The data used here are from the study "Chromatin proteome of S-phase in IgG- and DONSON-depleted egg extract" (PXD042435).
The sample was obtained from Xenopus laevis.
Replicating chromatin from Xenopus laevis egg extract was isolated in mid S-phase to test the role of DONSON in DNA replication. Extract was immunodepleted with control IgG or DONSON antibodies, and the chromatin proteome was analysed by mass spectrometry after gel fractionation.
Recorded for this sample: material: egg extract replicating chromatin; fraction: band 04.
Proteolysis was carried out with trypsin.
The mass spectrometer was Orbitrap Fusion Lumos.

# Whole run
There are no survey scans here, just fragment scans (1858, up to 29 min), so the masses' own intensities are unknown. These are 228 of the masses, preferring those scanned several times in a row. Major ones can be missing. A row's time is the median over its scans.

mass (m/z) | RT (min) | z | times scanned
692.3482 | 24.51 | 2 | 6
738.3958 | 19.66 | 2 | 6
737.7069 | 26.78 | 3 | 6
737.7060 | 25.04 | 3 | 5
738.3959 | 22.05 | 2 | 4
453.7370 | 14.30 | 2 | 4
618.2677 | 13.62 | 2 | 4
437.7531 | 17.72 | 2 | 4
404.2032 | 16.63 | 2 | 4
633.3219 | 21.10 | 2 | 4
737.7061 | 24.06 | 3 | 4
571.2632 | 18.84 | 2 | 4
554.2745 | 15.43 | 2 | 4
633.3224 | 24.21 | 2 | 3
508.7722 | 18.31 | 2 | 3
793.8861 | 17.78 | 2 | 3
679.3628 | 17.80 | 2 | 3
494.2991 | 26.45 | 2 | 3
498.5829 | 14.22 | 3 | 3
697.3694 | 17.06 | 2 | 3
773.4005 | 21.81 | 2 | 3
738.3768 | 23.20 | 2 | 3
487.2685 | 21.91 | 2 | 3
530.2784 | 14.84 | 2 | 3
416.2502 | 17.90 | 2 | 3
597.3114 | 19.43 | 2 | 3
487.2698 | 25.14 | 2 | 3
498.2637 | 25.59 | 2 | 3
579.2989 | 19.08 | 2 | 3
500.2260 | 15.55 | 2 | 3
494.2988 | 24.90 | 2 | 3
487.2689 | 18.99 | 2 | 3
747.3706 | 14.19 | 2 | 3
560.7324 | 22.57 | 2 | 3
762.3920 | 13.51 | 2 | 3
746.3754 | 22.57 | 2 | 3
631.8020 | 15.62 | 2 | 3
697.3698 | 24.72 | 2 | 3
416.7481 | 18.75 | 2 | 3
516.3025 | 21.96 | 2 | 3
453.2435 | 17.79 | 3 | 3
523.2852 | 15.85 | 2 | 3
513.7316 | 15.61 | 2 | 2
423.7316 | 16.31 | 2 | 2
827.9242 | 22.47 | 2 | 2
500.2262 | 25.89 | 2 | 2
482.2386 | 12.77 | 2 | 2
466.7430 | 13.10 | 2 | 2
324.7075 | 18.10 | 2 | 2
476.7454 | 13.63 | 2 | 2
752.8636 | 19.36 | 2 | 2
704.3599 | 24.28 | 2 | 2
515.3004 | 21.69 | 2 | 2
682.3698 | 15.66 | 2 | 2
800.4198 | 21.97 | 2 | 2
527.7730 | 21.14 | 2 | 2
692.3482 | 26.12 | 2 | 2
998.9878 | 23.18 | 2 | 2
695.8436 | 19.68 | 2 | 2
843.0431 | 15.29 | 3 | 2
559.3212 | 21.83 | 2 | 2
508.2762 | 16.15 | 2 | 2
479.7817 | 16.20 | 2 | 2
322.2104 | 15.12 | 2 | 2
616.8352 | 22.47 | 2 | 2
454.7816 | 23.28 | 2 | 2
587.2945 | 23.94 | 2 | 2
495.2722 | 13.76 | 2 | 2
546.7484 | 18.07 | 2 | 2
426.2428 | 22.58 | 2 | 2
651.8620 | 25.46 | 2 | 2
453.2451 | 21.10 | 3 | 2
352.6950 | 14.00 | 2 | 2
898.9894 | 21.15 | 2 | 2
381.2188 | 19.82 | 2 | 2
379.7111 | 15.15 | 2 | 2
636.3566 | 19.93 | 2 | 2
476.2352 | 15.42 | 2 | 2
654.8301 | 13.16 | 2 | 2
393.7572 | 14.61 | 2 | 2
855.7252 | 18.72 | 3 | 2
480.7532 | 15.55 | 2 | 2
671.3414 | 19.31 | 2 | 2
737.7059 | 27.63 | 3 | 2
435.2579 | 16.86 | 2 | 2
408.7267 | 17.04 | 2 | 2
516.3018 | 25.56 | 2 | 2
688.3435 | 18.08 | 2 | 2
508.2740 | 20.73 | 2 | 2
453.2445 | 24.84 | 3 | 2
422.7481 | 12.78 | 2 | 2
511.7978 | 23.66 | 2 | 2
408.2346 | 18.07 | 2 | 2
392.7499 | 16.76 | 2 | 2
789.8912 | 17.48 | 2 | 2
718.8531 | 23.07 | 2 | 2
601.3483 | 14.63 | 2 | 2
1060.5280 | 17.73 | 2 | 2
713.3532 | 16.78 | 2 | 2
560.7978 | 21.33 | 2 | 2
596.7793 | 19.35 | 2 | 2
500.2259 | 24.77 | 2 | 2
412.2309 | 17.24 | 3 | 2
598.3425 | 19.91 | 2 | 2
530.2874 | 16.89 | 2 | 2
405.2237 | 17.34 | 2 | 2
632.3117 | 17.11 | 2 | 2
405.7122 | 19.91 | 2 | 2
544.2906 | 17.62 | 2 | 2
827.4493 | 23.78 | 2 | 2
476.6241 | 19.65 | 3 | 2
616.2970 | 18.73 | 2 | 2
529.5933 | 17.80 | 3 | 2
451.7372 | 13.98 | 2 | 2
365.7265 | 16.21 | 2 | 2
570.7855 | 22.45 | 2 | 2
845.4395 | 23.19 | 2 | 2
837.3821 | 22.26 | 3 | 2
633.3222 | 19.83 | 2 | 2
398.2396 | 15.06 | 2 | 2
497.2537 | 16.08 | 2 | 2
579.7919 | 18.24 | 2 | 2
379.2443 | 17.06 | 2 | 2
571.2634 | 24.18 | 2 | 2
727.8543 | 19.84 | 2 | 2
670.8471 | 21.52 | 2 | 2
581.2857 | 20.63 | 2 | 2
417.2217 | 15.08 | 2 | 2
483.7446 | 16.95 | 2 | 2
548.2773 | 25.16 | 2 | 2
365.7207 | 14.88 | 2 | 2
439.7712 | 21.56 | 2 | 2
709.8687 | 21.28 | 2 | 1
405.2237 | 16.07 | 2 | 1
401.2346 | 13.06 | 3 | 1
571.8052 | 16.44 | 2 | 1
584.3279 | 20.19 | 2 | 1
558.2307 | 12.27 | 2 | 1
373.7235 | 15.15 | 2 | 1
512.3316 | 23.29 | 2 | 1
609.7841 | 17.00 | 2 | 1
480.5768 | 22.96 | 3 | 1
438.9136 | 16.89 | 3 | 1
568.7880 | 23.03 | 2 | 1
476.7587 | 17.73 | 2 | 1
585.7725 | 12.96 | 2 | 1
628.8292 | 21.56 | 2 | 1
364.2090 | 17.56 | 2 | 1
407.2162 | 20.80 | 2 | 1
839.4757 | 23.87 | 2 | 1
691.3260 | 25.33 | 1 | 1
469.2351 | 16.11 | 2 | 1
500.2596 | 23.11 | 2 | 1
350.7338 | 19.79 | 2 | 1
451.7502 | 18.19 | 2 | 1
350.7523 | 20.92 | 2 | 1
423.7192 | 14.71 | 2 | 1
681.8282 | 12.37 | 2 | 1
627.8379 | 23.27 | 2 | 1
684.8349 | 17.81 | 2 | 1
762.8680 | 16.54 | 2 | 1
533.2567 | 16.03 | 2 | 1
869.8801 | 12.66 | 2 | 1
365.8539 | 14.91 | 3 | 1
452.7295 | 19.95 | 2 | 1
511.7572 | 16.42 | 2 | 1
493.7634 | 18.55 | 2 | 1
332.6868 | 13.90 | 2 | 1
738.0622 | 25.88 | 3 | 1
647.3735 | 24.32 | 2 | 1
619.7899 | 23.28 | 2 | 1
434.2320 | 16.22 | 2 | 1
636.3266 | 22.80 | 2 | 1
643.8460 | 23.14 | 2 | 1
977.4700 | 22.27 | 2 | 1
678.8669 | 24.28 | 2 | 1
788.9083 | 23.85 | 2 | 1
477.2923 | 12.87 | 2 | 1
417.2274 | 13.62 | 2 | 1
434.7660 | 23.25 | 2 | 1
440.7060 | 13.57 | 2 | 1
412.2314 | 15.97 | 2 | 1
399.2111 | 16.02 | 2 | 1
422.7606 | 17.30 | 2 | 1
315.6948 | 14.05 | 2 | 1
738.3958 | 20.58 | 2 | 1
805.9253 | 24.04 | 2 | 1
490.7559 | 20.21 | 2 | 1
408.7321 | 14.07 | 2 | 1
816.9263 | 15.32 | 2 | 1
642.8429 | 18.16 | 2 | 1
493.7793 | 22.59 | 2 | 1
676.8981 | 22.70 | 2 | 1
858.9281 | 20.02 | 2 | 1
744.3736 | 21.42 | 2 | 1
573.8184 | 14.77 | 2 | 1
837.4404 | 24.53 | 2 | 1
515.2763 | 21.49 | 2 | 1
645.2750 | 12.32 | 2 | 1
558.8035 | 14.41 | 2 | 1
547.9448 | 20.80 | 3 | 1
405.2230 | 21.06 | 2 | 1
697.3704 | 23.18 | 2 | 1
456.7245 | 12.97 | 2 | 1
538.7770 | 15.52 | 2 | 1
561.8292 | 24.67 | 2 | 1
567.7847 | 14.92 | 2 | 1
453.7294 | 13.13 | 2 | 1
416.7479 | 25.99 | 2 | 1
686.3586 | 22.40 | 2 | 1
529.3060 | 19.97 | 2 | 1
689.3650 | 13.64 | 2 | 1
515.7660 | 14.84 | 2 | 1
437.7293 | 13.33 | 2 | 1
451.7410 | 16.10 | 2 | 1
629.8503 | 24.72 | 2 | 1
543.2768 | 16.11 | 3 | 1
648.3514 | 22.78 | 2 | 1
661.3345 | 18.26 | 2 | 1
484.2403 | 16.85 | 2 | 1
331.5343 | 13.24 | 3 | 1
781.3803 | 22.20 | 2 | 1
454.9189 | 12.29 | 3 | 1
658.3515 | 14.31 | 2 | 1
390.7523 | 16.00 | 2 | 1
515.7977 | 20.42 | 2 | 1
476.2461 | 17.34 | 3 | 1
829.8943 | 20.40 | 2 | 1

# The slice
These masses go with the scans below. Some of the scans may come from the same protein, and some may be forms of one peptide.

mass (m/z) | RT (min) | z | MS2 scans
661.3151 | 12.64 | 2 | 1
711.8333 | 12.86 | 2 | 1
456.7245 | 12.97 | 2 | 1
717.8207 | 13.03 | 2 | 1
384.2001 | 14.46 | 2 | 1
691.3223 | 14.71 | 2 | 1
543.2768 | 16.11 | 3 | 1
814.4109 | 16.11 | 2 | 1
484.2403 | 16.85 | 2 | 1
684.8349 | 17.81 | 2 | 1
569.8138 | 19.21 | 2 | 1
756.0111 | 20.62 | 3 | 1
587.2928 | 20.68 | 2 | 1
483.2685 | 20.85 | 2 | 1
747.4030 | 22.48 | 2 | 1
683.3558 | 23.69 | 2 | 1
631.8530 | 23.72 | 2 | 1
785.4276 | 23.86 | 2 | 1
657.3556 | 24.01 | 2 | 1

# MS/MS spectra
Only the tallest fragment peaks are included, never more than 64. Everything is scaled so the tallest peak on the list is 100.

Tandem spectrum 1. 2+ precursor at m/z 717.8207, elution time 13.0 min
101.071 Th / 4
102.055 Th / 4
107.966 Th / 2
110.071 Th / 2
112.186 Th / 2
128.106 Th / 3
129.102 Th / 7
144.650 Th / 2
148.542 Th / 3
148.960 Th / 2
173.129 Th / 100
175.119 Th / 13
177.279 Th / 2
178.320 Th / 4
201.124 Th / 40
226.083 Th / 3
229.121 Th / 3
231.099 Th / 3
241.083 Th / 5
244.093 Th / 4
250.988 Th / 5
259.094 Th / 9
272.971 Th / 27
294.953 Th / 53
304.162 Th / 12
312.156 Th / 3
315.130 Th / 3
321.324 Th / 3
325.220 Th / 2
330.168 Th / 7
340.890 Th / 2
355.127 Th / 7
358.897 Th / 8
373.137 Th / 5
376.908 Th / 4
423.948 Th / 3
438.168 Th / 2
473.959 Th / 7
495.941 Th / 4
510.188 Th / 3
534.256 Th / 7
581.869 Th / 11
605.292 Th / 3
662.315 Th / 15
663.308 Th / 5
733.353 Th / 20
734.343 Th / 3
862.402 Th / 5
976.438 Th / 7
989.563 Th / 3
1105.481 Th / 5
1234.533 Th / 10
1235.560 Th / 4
Fragment matches:
173.13,a2
201.12,b2
733.35,y7
662.32,y6
175.12,y1
304.16,y2
1234.53,y11
259.09,int EE
355.13,int EEN-H2O
330.17,b3
534.26,y4
976.44,y9
862.40,y8
1105.48,y10
241.08,int EE-H2O
373.14,int EEN
244.09,int EN
102.06,imm E
605.29,y5
229.12,int VE
226.08,int EN-H2O
231.10,int TE
312.16,b3-H2O
315.13,int NEA
Candidate: TVEENEAGATEER (prob. 99%)
From: Bromodomain adjacent to zinc finger domain protein 2A (baz2a, B7ZS37)

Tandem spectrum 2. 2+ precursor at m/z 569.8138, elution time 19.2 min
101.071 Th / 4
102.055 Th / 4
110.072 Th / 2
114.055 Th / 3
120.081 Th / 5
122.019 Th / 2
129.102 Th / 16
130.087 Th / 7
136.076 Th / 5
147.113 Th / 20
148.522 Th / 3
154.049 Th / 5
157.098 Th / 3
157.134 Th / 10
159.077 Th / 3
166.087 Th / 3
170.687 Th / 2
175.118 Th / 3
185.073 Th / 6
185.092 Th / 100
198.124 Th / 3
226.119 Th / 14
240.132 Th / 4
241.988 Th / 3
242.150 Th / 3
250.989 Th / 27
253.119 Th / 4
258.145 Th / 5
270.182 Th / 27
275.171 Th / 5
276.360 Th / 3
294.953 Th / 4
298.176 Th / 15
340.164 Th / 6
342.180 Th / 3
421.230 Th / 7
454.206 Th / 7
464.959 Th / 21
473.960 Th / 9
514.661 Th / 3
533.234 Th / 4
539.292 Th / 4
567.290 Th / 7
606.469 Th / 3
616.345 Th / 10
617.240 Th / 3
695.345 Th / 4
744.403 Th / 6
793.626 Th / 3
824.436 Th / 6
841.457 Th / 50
Fragment matches:
185.09,b2
841.46,y7
270.18,a3
147.11,y1
129.10,y1-H2O
298.18,b3
226.12,int PQ
616.35,y5
454.21,int PQNN
567.29,int PQNNL
421.23,y7 2+
130.09,y1-NH3
824.44,y7-NH3
340.16,int PQN
744.40,y6
258.15,y2-NH3
275.17,y2
101.07,imm Q
695.35,int PQNNLQ
157.10,a2
242.15,int LQ
342.18,int NNL
198.12,int PQ-CO
114.06,b1
Candidate: [Acetyl]-AALPQNNLQK (prob. 99%)
From: RecQ-like DNA helicase BLM (blm.L, A0A1L8H1D5)

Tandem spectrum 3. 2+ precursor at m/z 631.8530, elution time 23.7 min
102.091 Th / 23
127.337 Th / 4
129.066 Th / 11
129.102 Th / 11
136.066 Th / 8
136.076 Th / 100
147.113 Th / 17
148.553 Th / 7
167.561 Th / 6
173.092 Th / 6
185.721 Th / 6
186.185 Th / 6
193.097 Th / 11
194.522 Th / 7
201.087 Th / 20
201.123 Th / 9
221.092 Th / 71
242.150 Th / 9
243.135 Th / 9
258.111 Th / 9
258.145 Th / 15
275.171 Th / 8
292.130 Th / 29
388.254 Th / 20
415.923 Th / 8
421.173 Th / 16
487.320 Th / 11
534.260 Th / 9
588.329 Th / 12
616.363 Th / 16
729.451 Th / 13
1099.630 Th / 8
Fragment matches:
136.08,imm Y
221.09,b2
292.13,b3
388.25,y3
201.09,int AE
147.11,y1
616.36,y5
421.17,b4
258.15,y2-NH3
729.45,y6
129.10,y1-H2O
129.07,int GA
193.10,a2
487.32,y4
242.15,int LQ
243.14,int EL
534.26,b5
275.17,y2
1099.63,y10
173.09,int AE-CO
Candidate: YGAELIEVLQK (prob. 99%)
From: RecQ-like DNA helicase BLM (blm.L, A0A1L8H1D5)

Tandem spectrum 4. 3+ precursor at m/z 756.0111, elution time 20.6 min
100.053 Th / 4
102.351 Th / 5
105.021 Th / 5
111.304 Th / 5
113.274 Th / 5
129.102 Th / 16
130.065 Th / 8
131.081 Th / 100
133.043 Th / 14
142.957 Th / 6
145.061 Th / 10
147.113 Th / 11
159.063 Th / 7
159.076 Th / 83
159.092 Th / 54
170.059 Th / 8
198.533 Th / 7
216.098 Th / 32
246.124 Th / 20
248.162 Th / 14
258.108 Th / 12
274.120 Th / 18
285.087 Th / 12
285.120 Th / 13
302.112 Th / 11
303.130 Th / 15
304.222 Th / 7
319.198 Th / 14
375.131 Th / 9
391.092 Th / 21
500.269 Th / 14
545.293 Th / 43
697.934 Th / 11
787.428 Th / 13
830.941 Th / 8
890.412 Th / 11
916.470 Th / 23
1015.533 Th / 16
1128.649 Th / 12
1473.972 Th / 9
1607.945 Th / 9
Fragment matches:
131.08,a2
159.08,b2
159.09,imm W
545.29,y5
216.10,b3
916.47,y8
391.09,int DC[Carbamidomethyl]D
246.12,int SW-CO
274.12,int SW
129.10,y1-H2O
1015.53,y9
303.13,b4
248.16,y2
319.20,y3
133.04,imm C(cam)
787.43,y7
285.12,b4-H2O
147.11,y1
302.11,int WD
145.06,int GS
375.13,int C[Carbamidomethyl]DV
Candidate: SAGSWDC[Carbamidomethyl]DVC[Carbamidomethyl]LVENKPEATK (prob. 99%)
From: Nuclear pore complex protein Nup153 (nup153, Q640Z6)

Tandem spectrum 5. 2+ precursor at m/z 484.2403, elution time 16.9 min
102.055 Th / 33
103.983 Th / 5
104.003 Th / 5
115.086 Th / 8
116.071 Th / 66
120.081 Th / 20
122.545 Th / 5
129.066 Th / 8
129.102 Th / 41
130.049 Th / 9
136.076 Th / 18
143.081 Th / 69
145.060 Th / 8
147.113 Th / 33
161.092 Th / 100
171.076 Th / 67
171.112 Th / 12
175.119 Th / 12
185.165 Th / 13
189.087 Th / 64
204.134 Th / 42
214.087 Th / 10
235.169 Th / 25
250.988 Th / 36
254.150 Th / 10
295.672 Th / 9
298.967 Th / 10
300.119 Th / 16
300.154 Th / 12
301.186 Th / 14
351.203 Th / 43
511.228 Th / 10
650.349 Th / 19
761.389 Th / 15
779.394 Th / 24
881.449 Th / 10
Fragment matches:
161.09,a2
171.08,b2-H2O
189.09,b2
351.20,y3
204.13,y2
129.10,y1-H2O
147.11,y1
102.06,imm E
779.39,y7
120.08,imm F
650.35,y6
300.12,b3-H2O
761.39,y7-H2O
171.11,int GI
300.15,int EGI
Candidate: STEGIEFGK (prob. 99%)
From: Nuclear pore complex protein Nup153 (ranbp2.L, A0A8J1MB46)

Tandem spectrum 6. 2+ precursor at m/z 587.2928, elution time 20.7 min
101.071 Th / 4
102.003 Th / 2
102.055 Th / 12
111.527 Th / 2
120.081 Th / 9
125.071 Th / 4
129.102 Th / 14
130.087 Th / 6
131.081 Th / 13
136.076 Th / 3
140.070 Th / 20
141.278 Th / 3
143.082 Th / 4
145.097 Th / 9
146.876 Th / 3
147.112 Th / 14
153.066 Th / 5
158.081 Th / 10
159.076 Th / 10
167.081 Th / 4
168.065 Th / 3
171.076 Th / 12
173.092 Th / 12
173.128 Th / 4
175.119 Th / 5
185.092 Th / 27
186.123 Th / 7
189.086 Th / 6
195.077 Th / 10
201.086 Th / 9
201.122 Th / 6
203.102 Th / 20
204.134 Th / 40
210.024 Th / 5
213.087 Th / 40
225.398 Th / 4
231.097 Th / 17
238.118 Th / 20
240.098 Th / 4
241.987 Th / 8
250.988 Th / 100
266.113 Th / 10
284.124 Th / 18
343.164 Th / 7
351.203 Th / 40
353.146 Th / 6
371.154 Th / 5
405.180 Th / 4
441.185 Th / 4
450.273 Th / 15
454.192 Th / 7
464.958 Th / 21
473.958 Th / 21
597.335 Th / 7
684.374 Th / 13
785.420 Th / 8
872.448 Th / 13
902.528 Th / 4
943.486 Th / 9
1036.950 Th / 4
Fragment matches:
351.20,y3
204.13,y2
213.09,b2-H2O
203.10,a2
284.12,b3-H2O
231.10,b2
450.27,y4
129.10,y1-H2O
147.11,y1
872.45,y8
684.37,y6
102.06,a1
120.08,imm F
943.49,y9
785.42,y7
597.34,y5
186.12,y2-H2O
130.09,y1-NH3
371.15,b4-H2O
Candidate: ETASTSFVFGK (prob. 99%)
From: Nuclear pore complex protein Nup153 (nup153, Q640Z6)

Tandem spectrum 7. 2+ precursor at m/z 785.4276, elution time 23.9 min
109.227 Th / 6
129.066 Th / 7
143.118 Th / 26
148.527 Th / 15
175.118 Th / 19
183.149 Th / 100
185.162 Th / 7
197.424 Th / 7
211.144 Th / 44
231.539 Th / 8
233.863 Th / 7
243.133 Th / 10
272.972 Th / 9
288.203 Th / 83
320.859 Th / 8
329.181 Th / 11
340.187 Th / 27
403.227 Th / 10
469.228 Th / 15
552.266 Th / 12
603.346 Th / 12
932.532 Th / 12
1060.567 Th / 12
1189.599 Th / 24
Fragment matches:
288.20,y2
340.19,int PIE
143.12,a2
1189.60,y10
175.12,y1
469.23,int PIEE
603.35,y5
1060.57,y9
329.18,int TVQ
403.23,y3
Candidate: AVPIEETVQSLDIR (prob. 90%)
From: ATP-dependent DNA helicase Q4 (rts, B1WBC8)

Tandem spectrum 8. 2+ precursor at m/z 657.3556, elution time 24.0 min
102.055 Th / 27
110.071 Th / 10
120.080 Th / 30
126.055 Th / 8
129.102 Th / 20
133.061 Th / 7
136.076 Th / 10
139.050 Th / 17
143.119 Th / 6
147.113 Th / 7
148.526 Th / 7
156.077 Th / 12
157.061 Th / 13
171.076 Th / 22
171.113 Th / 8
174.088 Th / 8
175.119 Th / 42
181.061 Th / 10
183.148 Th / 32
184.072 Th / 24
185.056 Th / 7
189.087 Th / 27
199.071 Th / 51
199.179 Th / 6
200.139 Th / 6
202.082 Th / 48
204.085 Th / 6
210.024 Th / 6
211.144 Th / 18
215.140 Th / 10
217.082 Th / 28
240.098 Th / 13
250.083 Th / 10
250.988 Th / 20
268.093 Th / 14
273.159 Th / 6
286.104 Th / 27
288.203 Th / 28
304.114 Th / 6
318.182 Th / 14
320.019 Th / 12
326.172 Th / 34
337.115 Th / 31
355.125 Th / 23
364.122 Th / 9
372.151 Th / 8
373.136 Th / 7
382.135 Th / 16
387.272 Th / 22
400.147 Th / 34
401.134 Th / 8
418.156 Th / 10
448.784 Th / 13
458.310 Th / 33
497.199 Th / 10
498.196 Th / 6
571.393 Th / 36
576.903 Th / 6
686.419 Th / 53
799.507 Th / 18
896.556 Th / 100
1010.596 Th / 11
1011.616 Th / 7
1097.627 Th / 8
Fragment matches:
896.56,y8
686.42,y6
199.07,b2-H2O
202.08,int SN
175.12,y1
571.39,y5
326.17,int PLD
400.15,b4-H2O
458.31,y4
183.15,int PL-CO
288.20,y2
217.08,b2
189.09,a2
286.10,b3-H2O
102.06,a1
184.07,int SN-H2O
387.27,y3
799.51,y7
211.14,int PL
448.78,y8 2+
1010.60,y9
497.20,b5-H2O
418.16,b4
174.09,int SN-CO
1097.63,y10
401.13,b4-NH3
171.11,int AV
304.11,b3
143.12,int AV-CO
Candidate: ESSNPLDLAVLR (prob. 99%)
From: Bromodomain adjacent to zinc finger domain protein 2A (baz2a, B7ZS37)

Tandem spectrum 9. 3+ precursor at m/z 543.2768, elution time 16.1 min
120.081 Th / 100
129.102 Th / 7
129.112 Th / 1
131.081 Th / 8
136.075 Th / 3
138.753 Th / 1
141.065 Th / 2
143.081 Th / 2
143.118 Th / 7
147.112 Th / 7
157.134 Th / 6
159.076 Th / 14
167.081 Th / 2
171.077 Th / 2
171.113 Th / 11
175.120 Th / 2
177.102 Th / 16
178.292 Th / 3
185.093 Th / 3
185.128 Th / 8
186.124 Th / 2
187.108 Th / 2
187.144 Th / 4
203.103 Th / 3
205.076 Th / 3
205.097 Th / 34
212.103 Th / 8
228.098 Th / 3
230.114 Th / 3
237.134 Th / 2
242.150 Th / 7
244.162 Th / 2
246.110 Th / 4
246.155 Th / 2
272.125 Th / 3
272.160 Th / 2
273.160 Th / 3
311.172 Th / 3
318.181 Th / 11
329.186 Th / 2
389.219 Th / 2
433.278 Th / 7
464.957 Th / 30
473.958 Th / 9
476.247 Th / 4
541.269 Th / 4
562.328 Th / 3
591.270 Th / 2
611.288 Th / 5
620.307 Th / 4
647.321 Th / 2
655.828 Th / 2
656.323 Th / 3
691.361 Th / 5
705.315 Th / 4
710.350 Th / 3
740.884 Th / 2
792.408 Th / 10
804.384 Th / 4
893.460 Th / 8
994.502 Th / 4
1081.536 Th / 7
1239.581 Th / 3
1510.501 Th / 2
Fragment matches:
120.08,imm F
205.10,b2
177.10,a2
159.08,int AS
171.11,int GL
318.18,b3
792.41,y7
212.10,int ASA-H2O
893.46,y8
185.13,int LA
131.08,int AS-CO
147.11,y1
1081.54,y10
129.10,y1-H2O
143.12,int GL-CO
433.28,y4
242.15,int GLA
157.13,int LA-CO
691.36,y6
541.27,y10 2+
620.31,y12 2+
246.11,int SAS
994.50,y9
476.25,b5
562.33,y5
185.09,int TT-H2O
230.11,int ASA
203.10,int TT
228.10,int SAS-H2O
655.83,y13 2+
740.88,y15 2+
647.32,y13-NH3 2+
389.22,b4
272.16,int LAS
141.07,int AS-H2O
186.12,int GK
Candidate: FGLASASTTTEETGKK (prob. 99%)
From: Nuclear pore complex protein Nup153 (nup153, Q640Z6)

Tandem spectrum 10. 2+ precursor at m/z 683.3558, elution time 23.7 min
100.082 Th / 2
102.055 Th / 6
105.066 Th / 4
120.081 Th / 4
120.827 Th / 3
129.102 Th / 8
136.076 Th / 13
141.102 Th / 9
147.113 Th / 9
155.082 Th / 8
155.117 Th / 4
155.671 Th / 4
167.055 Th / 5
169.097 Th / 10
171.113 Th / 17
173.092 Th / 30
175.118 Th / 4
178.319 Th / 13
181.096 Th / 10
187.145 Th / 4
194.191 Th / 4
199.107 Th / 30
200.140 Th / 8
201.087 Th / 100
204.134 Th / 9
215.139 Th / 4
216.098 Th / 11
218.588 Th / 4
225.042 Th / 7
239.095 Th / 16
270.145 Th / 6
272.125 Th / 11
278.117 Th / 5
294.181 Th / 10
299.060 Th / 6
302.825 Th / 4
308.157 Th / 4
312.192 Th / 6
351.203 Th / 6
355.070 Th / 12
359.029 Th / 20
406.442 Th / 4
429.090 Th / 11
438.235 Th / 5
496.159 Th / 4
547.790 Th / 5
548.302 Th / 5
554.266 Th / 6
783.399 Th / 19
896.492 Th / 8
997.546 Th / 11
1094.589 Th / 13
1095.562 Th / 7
Fragment matches:
201.09,b2
173.09,a2
199.11,int PT
783.40,y7
171.11,int PT-CO
1094.59,y10
272.13,b3
997.55,y9
169.10,int AP
294.18,int PTI-H2O
181.10,int PT-H2O
141.10,int AP-CO
204.13,y2
147.11,y1
129.10,y1-H2O
896.49,y8
102.06,imm E
351.20,y3
312.19,int PTI
270.15,int APT
438.24,y4
547.79,y10 2+
215.14,int TI
120.08,imm F
187.15,int TI-CO
Candidate: AEAPTITPFSFGK (prob. 99%)
From: Nuclear pore complex protein Nup153 (nup153, Q640Z6)

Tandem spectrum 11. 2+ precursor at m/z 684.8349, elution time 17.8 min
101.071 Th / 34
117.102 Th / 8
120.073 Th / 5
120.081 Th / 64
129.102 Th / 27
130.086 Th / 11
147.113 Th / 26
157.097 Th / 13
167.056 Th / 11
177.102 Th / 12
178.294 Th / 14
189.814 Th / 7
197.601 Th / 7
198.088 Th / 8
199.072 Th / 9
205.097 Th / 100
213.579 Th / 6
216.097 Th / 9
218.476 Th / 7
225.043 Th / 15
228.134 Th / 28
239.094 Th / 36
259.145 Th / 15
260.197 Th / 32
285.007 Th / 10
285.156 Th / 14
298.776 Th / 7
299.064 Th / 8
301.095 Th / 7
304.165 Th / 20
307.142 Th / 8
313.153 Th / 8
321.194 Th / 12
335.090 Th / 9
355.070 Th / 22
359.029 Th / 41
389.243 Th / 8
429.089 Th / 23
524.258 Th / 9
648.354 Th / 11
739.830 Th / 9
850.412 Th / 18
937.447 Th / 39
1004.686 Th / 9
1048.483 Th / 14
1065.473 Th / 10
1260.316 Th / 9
Fragment matches:
205.10,b2
120.08,imm F
937.45,y9
101.07,imm Q
260.20,y2
228.13,int VQ
129.10,y1-H2O
147.11,y1
304.17,b3
850.41,y8
1048.48,y10-NH3
285.16,int GVQ
157.10,int GV
177.10,a2
130.09,y1-NH3
648.35,y6
216.10,int QS
389.24,y3
198.09,int QS-H2O
Candidate: FGVQSSDSTAELK (prob. 99%)
From: Nuclear pore complex protein Nup153 (nup153, Q640Z6)

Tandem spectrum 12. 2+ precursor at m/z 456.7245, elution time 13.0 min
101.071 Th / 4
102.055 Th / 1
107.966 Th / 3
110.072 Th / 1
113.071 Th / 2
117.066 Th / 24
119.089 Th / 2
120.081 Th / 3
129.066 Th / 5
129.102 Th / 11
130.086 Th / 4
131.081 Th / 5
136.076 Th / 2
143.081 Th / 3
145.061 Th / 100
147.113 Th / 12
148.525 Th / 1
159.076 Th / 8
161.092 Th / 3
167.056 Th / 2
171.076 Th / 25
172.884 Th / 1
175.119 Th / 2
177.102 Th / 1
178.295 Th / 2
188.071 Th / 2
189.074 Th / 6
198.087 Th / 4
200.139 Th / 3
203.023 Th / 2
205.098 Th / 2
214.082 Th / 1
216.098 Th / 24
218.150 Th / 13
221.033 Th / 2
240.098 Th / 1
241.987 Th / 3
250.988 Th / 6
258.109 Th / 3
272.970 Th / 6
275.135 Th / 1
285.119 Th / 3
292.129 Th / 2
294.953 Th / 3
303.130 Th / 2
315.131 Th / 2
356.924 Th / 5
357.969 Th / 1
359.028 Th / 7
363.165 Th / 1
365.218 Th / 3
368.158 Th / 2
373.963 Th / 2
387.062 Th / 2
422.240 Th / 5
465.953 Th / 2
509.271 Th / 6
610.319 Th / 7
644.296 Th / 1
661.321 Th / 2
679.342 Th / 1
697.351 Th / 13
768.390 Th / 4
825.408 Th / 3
Fragment matches:
145.06,b2
216.10,b3
117.07,a2
697.35,y7
218.15,y2
147.11,y1
129.10,y1-H2O
159.08,int AS
610.32,y6
509.27,y5
131.08,int AS-CO
422.24,y4
129.07,int GA
768.39,y8
101.07,int GA-CO
198.09,b3-H2O
130.09,y1-NH3
365.22,y3
285.12,b4-H2O
120.08,imm F
200.14,y2-H2O
825.41,y9
303.13,b4
292.13,int SGF
205.10,int GF
275.14,a4
363.17,int SGFA
679.34,y7-H2O
177.10,int GF-CO
Candidate: SGASTSGFAK (prob. 99%)
From: Nuclear pore complex protein Nup153 (nup153, Q640Z6)

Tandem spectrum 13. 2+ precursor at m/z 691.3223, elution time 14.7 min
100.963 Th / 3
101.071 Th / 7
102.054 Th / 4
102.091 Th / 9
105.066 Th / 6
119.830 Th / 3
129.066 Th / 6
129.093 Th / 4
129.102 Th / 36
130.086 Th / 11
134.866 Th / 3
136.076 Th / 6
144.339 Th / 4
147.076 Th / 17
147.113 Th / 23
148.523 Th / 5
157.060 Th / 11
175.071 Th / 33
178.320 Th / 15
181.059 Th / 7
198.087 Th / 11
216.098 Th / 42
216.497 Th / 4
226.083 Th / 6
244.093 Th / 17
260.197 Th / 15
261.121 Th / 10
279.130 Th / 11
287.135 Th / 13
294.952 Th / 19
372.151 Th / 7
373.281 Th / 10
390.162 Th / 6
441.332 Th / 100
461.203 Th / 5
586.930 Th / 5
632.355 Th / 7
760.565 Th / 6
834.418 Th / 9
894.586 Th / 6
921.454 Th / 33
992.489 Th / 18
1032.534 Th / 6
Fragment matches:
129.10,y1-H2O
921.45,y9
175.07,b2
147.11,y1
992.49,y10
147.08,a2
244.09,b3-H2O
260.20,y2
287.14,int SQA
157.06,b2-H2O
130.09,y1-NH3
373.28,y3
834.42,y8
101.07,imm Q
632.36,y6
372.15,b4-H2O
390.16,b4
461.20,b5
Candidate: SSSQASSDSGDIIK (prob. 99%)
From: Zinc finger MYM-type protein 3 (zmym3.L, A0A1L8F6Y9)

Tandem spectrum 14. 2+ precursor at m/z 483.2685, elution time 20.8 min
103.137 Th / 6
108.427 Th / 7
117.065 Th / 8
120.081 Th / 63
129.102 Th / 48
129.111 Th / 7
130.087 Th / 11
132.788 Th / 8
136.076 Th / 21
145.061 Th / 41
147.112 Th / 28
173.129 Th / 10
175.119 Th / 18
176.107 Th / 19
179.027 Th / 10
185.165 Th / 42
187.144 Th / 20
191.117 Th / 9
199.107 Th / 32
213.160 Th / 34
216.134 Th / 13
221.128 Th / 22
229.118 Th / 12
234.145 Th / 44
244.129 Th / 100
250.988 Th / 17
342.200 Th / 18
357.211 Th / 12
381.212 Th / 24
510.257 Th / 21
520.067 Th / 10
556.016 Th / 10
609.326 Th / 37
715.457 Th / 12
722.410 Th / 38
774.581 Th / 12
Fragment matches:
244.13,b3
120.08,imm F
129.10,y1-H2O
234.15,y2
185.17,int VL-CO
145.06,b2
722.41,y6
609.33,y5
213.16,int VL
147.11,y1
381.21,y3
510.26,y4
342.20,int LVE
216.13,a3
357.21,b4
229.12,int VE
130.09,y1-NH3
117.07,a2
Candidate: SGVLVEFSK (prob. 99%)
From: ATP-dependent DNA helicase Q4 (rts, B1WBC8)

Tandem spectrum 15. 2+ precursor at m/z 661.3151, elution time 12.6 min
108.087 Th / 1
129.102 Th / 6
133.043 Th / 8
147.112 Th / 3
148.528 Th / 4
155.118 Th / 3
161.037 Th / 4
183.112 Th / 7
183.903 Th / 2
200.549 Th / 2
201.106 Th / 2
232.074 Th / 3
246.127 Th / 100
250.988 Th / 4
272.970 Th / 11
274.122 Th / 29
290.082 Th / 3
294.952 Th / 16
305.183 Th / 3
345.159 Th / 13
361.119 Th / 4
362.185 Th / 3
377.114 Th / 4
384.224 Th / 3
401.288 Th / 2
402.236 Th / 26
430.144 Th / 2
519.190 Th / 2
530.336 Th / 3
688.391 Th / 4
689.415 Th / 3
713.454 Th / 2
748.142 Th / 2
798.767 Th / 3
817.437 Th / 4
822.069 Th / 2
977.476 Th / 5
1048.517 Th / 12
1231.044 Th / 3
Fragment matches:
246.13,a2
274.12,b2
402.24,y4
345.16,b3
1048.52,y10
133.04,a1
129.10,y1-H2O
977.48,y9
688.39,y7
817.44,y8
361.12,int AC[Carbamidomethyl]E
377.11,int C[Carbamidomethyl]ES
232.07,int AC[Carbamidomethyl]
147.11,y1
530.34,y5
384.22,y4-H2O
290.08,int C[Carbamidomethyl]E
305.18,y3
Candidate: C[Carbamidomethyl]IAC[Carbamidomethyl]ESAKPGTK (prob. 90%) or C[Carbamidomethyl]LAC[Carbamidomethyl]ESAKPGTK (prob. 10%)
Mass alone cannot separate the I and L versions.
From: Nuclear pore complex protein Nup153 (nup153, Q640Z6)

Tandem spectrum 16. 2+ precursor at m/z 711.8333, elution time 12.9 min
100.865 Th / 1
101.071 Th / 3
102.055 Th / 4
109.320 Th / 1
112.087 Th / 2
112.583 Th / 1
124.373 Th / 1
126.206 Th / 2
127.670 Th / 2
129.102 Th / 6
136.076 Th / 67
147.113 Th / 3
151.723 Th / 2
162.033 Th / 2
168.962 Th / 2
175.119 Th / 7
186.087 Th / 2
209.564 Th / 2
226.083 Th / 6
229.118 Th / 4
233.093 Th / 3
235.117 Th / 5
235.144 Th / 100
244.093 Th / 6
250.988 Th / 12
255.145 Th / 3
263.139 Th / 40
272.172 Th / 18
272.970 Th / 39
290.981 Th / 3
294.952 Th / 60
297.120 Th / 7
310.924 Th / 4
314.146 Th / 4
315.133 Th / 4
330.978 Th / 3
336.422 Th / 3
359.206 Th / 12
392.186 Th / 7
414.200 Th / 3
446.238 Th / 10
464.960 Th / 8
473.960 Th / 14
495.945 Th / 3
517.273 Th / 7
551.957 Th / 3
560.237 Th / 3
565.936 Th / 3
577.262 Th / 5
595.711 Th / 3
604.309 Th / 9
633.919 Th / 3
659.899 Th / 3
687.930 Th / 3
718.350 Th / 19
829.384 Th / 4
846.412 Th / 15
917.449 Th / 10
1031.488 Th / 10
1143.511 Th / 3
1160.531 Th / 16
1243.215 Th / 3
Fragment matches:
235.14,a2
136.08,imm Y
263.14,b2
718.35,y7
272.17,y2
1160.53,y11
846.41,y8
359.21,y3
446.24,y4
917.45,y9
1031.49,y10
604.31,y6
392.19,b3
297.12,int ENA-H2O
175.12,y1
517.27,y5
244.09,int EN
226.08,int EN-H2O
577.26,b5
829.38,y8-NH3
102.06,imm E
229.12,int VE
315.13,int ENA
314.15,int NAQ
414.20,int VENA
560.24,b5-NH3
1143.51,y11-NH3
255.15,y2-NH3
101.07,imm Q
186.09,int NA
112.09,imm R-NH3
Candidate: YVENAQNSASSPR (prob. 99%)
From: Nuclear pore complex protein Nup153 (ranbp2.L, A0A8J1MB46)

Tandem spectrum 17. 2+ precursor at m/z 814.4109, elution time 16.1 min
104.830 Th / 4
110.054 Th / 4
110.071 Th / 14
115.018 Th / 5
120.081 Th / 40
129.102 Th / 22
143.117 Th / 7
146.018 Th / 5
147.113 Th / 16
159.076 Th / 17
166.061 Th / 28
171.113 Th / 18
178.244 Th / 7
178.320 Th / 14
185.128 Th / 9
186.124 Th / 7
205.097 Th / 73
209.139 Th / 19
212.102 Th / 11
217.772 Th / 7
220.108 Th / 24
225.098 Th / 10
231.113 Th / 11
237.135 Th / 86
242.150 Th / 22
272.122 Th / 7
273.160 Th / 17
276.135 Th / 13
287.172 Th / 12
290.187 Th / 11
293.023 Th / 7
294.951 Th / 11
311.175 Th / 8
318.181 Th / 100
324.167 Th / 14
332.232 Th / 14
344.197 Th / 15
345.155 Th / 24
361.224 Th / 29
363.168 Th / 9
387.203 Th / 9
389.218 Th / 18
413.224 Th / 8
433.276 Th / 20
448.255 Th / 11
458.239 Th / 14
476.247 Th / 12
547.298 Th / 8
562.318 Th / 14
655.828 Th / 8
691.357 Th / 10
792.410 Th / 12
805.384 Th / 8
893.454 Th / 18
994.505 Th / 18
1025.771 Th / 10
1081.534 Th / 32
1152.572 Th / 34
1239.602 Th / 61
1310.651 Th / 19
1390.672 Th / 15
Same neutral mass as scan 9, at another charge and at about the same time. Recurring here: scan 9's y4, y5, y6, y7, y8, y9, y10 and y13 2+.
Fragment matches:
318.18,b3
205.10,b2
1239.60,y12
120.08,imm F
1152.57,y11
1081.53,y10
361.22,a4
129.10,y1-H2O
242.15,int GLA
433.28,y4
1310.65,y13
171.11,int GL
389.22,b4
994.51,y9
893.45,y8
159.08,int AS
147.11,y1
332.23,y3
562.32,y5
458.24,b5-H2O
287.17,int TGK
476.25,b5
792.41,y7
448.26,a5
290.19,a3
691.36,y6
185.13,int LA
655.83,y13 2+
186.12,int GK
143.12,int GL-CO
Candidate: FGLASASTTTEETGKK (prob. 99%)
From: Nuclear pore complex protein Nup153 (nup153, Q640Z6)

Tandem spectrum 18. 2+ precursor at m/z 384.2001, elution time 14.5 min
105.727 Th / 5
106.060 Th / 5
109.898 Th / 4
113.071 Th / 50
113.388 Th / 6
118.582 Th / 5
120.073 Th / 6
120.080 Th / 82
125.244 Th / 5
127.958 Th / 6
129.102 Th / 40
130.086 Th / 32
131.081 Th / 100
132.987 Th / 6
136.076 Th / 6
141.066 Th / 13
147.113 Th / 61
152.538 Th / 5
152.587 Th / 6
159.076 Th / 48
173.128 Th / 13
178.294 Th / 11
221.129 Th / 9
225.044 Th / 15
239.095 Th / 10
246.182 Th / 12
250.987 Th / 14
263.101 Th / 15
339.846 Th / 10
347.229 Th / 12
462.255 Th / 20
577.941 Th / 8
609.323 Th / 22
Fragment matches:
131.08,a2
120.08,imm F
147.11,y1
159.08,b2
129.10,y1-H2O
130.09,y1-NH3
609.32,y5
462.26,y4
263.10,int FD
141.07,b2-H2O
246.18,y2
347.23,y3
Candidate: GTFDTVK (prob. 98%)
From: Nuclear pore complex protein Nup153 (nup153, Q640Z6)

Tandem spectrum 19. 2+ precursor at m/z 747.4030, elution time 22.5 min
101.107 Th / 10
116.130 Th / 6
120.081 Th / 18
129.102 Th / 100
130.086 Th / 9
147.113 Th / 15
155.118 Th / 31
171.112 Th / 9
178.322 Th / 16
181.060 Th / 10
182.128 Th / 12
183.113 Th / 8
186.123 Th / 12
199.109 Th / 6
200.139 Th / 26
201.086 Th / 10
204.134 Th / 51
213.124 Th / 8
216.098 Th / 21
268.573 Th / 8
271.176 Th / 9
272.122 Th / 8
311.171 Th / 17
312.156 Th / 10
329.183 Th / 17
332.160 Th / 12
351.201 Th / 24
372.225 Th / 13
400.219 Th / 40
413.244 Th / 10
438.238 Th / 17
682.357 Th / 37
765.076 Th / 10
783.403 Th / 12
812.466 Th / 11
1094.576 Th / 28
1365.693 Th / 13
Relative to scan 10, the neutral mass is about 128.09 Da heavier. Recurring here: scan 10's y1, y2, y3, y4, y7 and y10. Shifted by that mass: that scan's b2 to 329.18 (b3 here), b3 to 400.22 (b4 here).
Fragment matches:
129.10,y1-H2O
204.13,y2
400.22,b4
682.36,y6
1094.58,y10
200.14,b2
351.20,y3
120.08,imm F
438.24,y4
329.18,b3
311.17,b3-H2O
147.11,y1
372.23,a4
1365.69,y13
186.12,y2-H2O
332.16,int PFS
182.13,b2-H2O
783.40,y7
812.47,b8
101.11,a1
201.09,int AE
312.16,b3-NH3
130.09,y1-NH3
171.11,int PT-CO
183.11,b2-NH3
272.12,int AEA
199.11,int PT
Candidate: KAEAPTITPFSFGK (prob. 99%)
From: Nuclear pore complex protein Nup153 (nup153, Q640Z6)

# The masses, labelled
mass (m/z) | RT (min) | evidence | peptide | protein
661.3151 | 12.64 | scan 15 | C[Carbamidomethyl]IAC[Carbamidomethyl]ESAKPGTK | nup153
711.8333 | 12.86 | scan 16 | YVENAQNSASSPR | ranbp2.L
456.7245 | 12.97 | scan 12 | SGASTSGFAK | nup153
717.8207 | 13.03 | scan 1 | TVEENEAGATEER | baz2a
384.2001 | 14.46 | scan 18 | GTFDTVK | nup153
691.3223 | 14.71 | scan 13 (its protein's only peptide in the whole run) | SSSQASSDSGDIIK | zmym3.L (rests on one peptide)
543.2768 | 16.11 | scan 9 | FGLASASTTTEETGKK | nup153
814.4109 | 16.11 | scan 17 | FGLASASTTTEETGKK | nup153
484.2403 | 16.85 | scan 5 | STEGIEFGK | ranbp2.L
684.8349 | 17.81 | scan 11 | FGVQSSDSTAELK | nup153
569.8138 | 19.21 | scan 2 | [Acetyl]-AALPQNNLQK | blm.L
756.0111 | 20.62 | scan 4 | SAGSWDC[Carbamidomethyl]DVC[Carbamidomethyl]LVENKPEATK | nup153
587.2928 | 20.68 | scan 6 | ETASTSFVFGK | nup153
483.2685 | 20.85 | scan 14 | SGVLVEFSK | rts
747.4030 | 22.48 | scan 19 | KAEAPTITPFSFGK | nup153
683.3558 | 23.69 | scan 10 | AEAPTITPFSFGK | nup153
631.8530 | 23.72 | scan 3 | YGAELIEVLQK | blm.L
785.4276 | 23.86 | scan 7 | AVPIEETVQSLDIR | rts
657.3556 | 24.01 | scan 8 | ESSNPLDLAVLR | baz2a

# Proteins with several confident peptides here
- Scans 1 and 8: 2 peptides of Bromodomain adjacent to zinc finger domain protein 2A (baz2a, B7ZS37). These scans cover residues 194-206 and 1380-1391 of its 1698 residues.
- Scans 2 and 3: 2 peptides of RecQ-like DNA helicase BLM (blm.L, A0A1L8H1D5). These scans cover residues 2-11 and 1229-1239 of its 1367 residues.
- Scans 4, 6, 9, 10, 11, 12, 15, 17, 18 and 19: 9 peptides of Nuclear pore complex protein Nup153 (nup153, Q640Z6). These scans cover residues 862-873, 878-884, 906-925, 959-981, 988-1003, 1089-1102 and 1108-1118 of its 1605 residues.
- Scans 5 and 16: 2 peptides of Nuclear pore complex protein Nup153 (ranbp2.L, A0A8J1MB46). These scans cover residues 11-23 and 1831-1839 of its 2931 residues.
- Scans 7 and 14: 2 peptides of ATP-dependent DNA helicase Q4 (rts, B1WBC8). These scans cover residues 1198-1211 and 1322-1330 of its 1504 residues.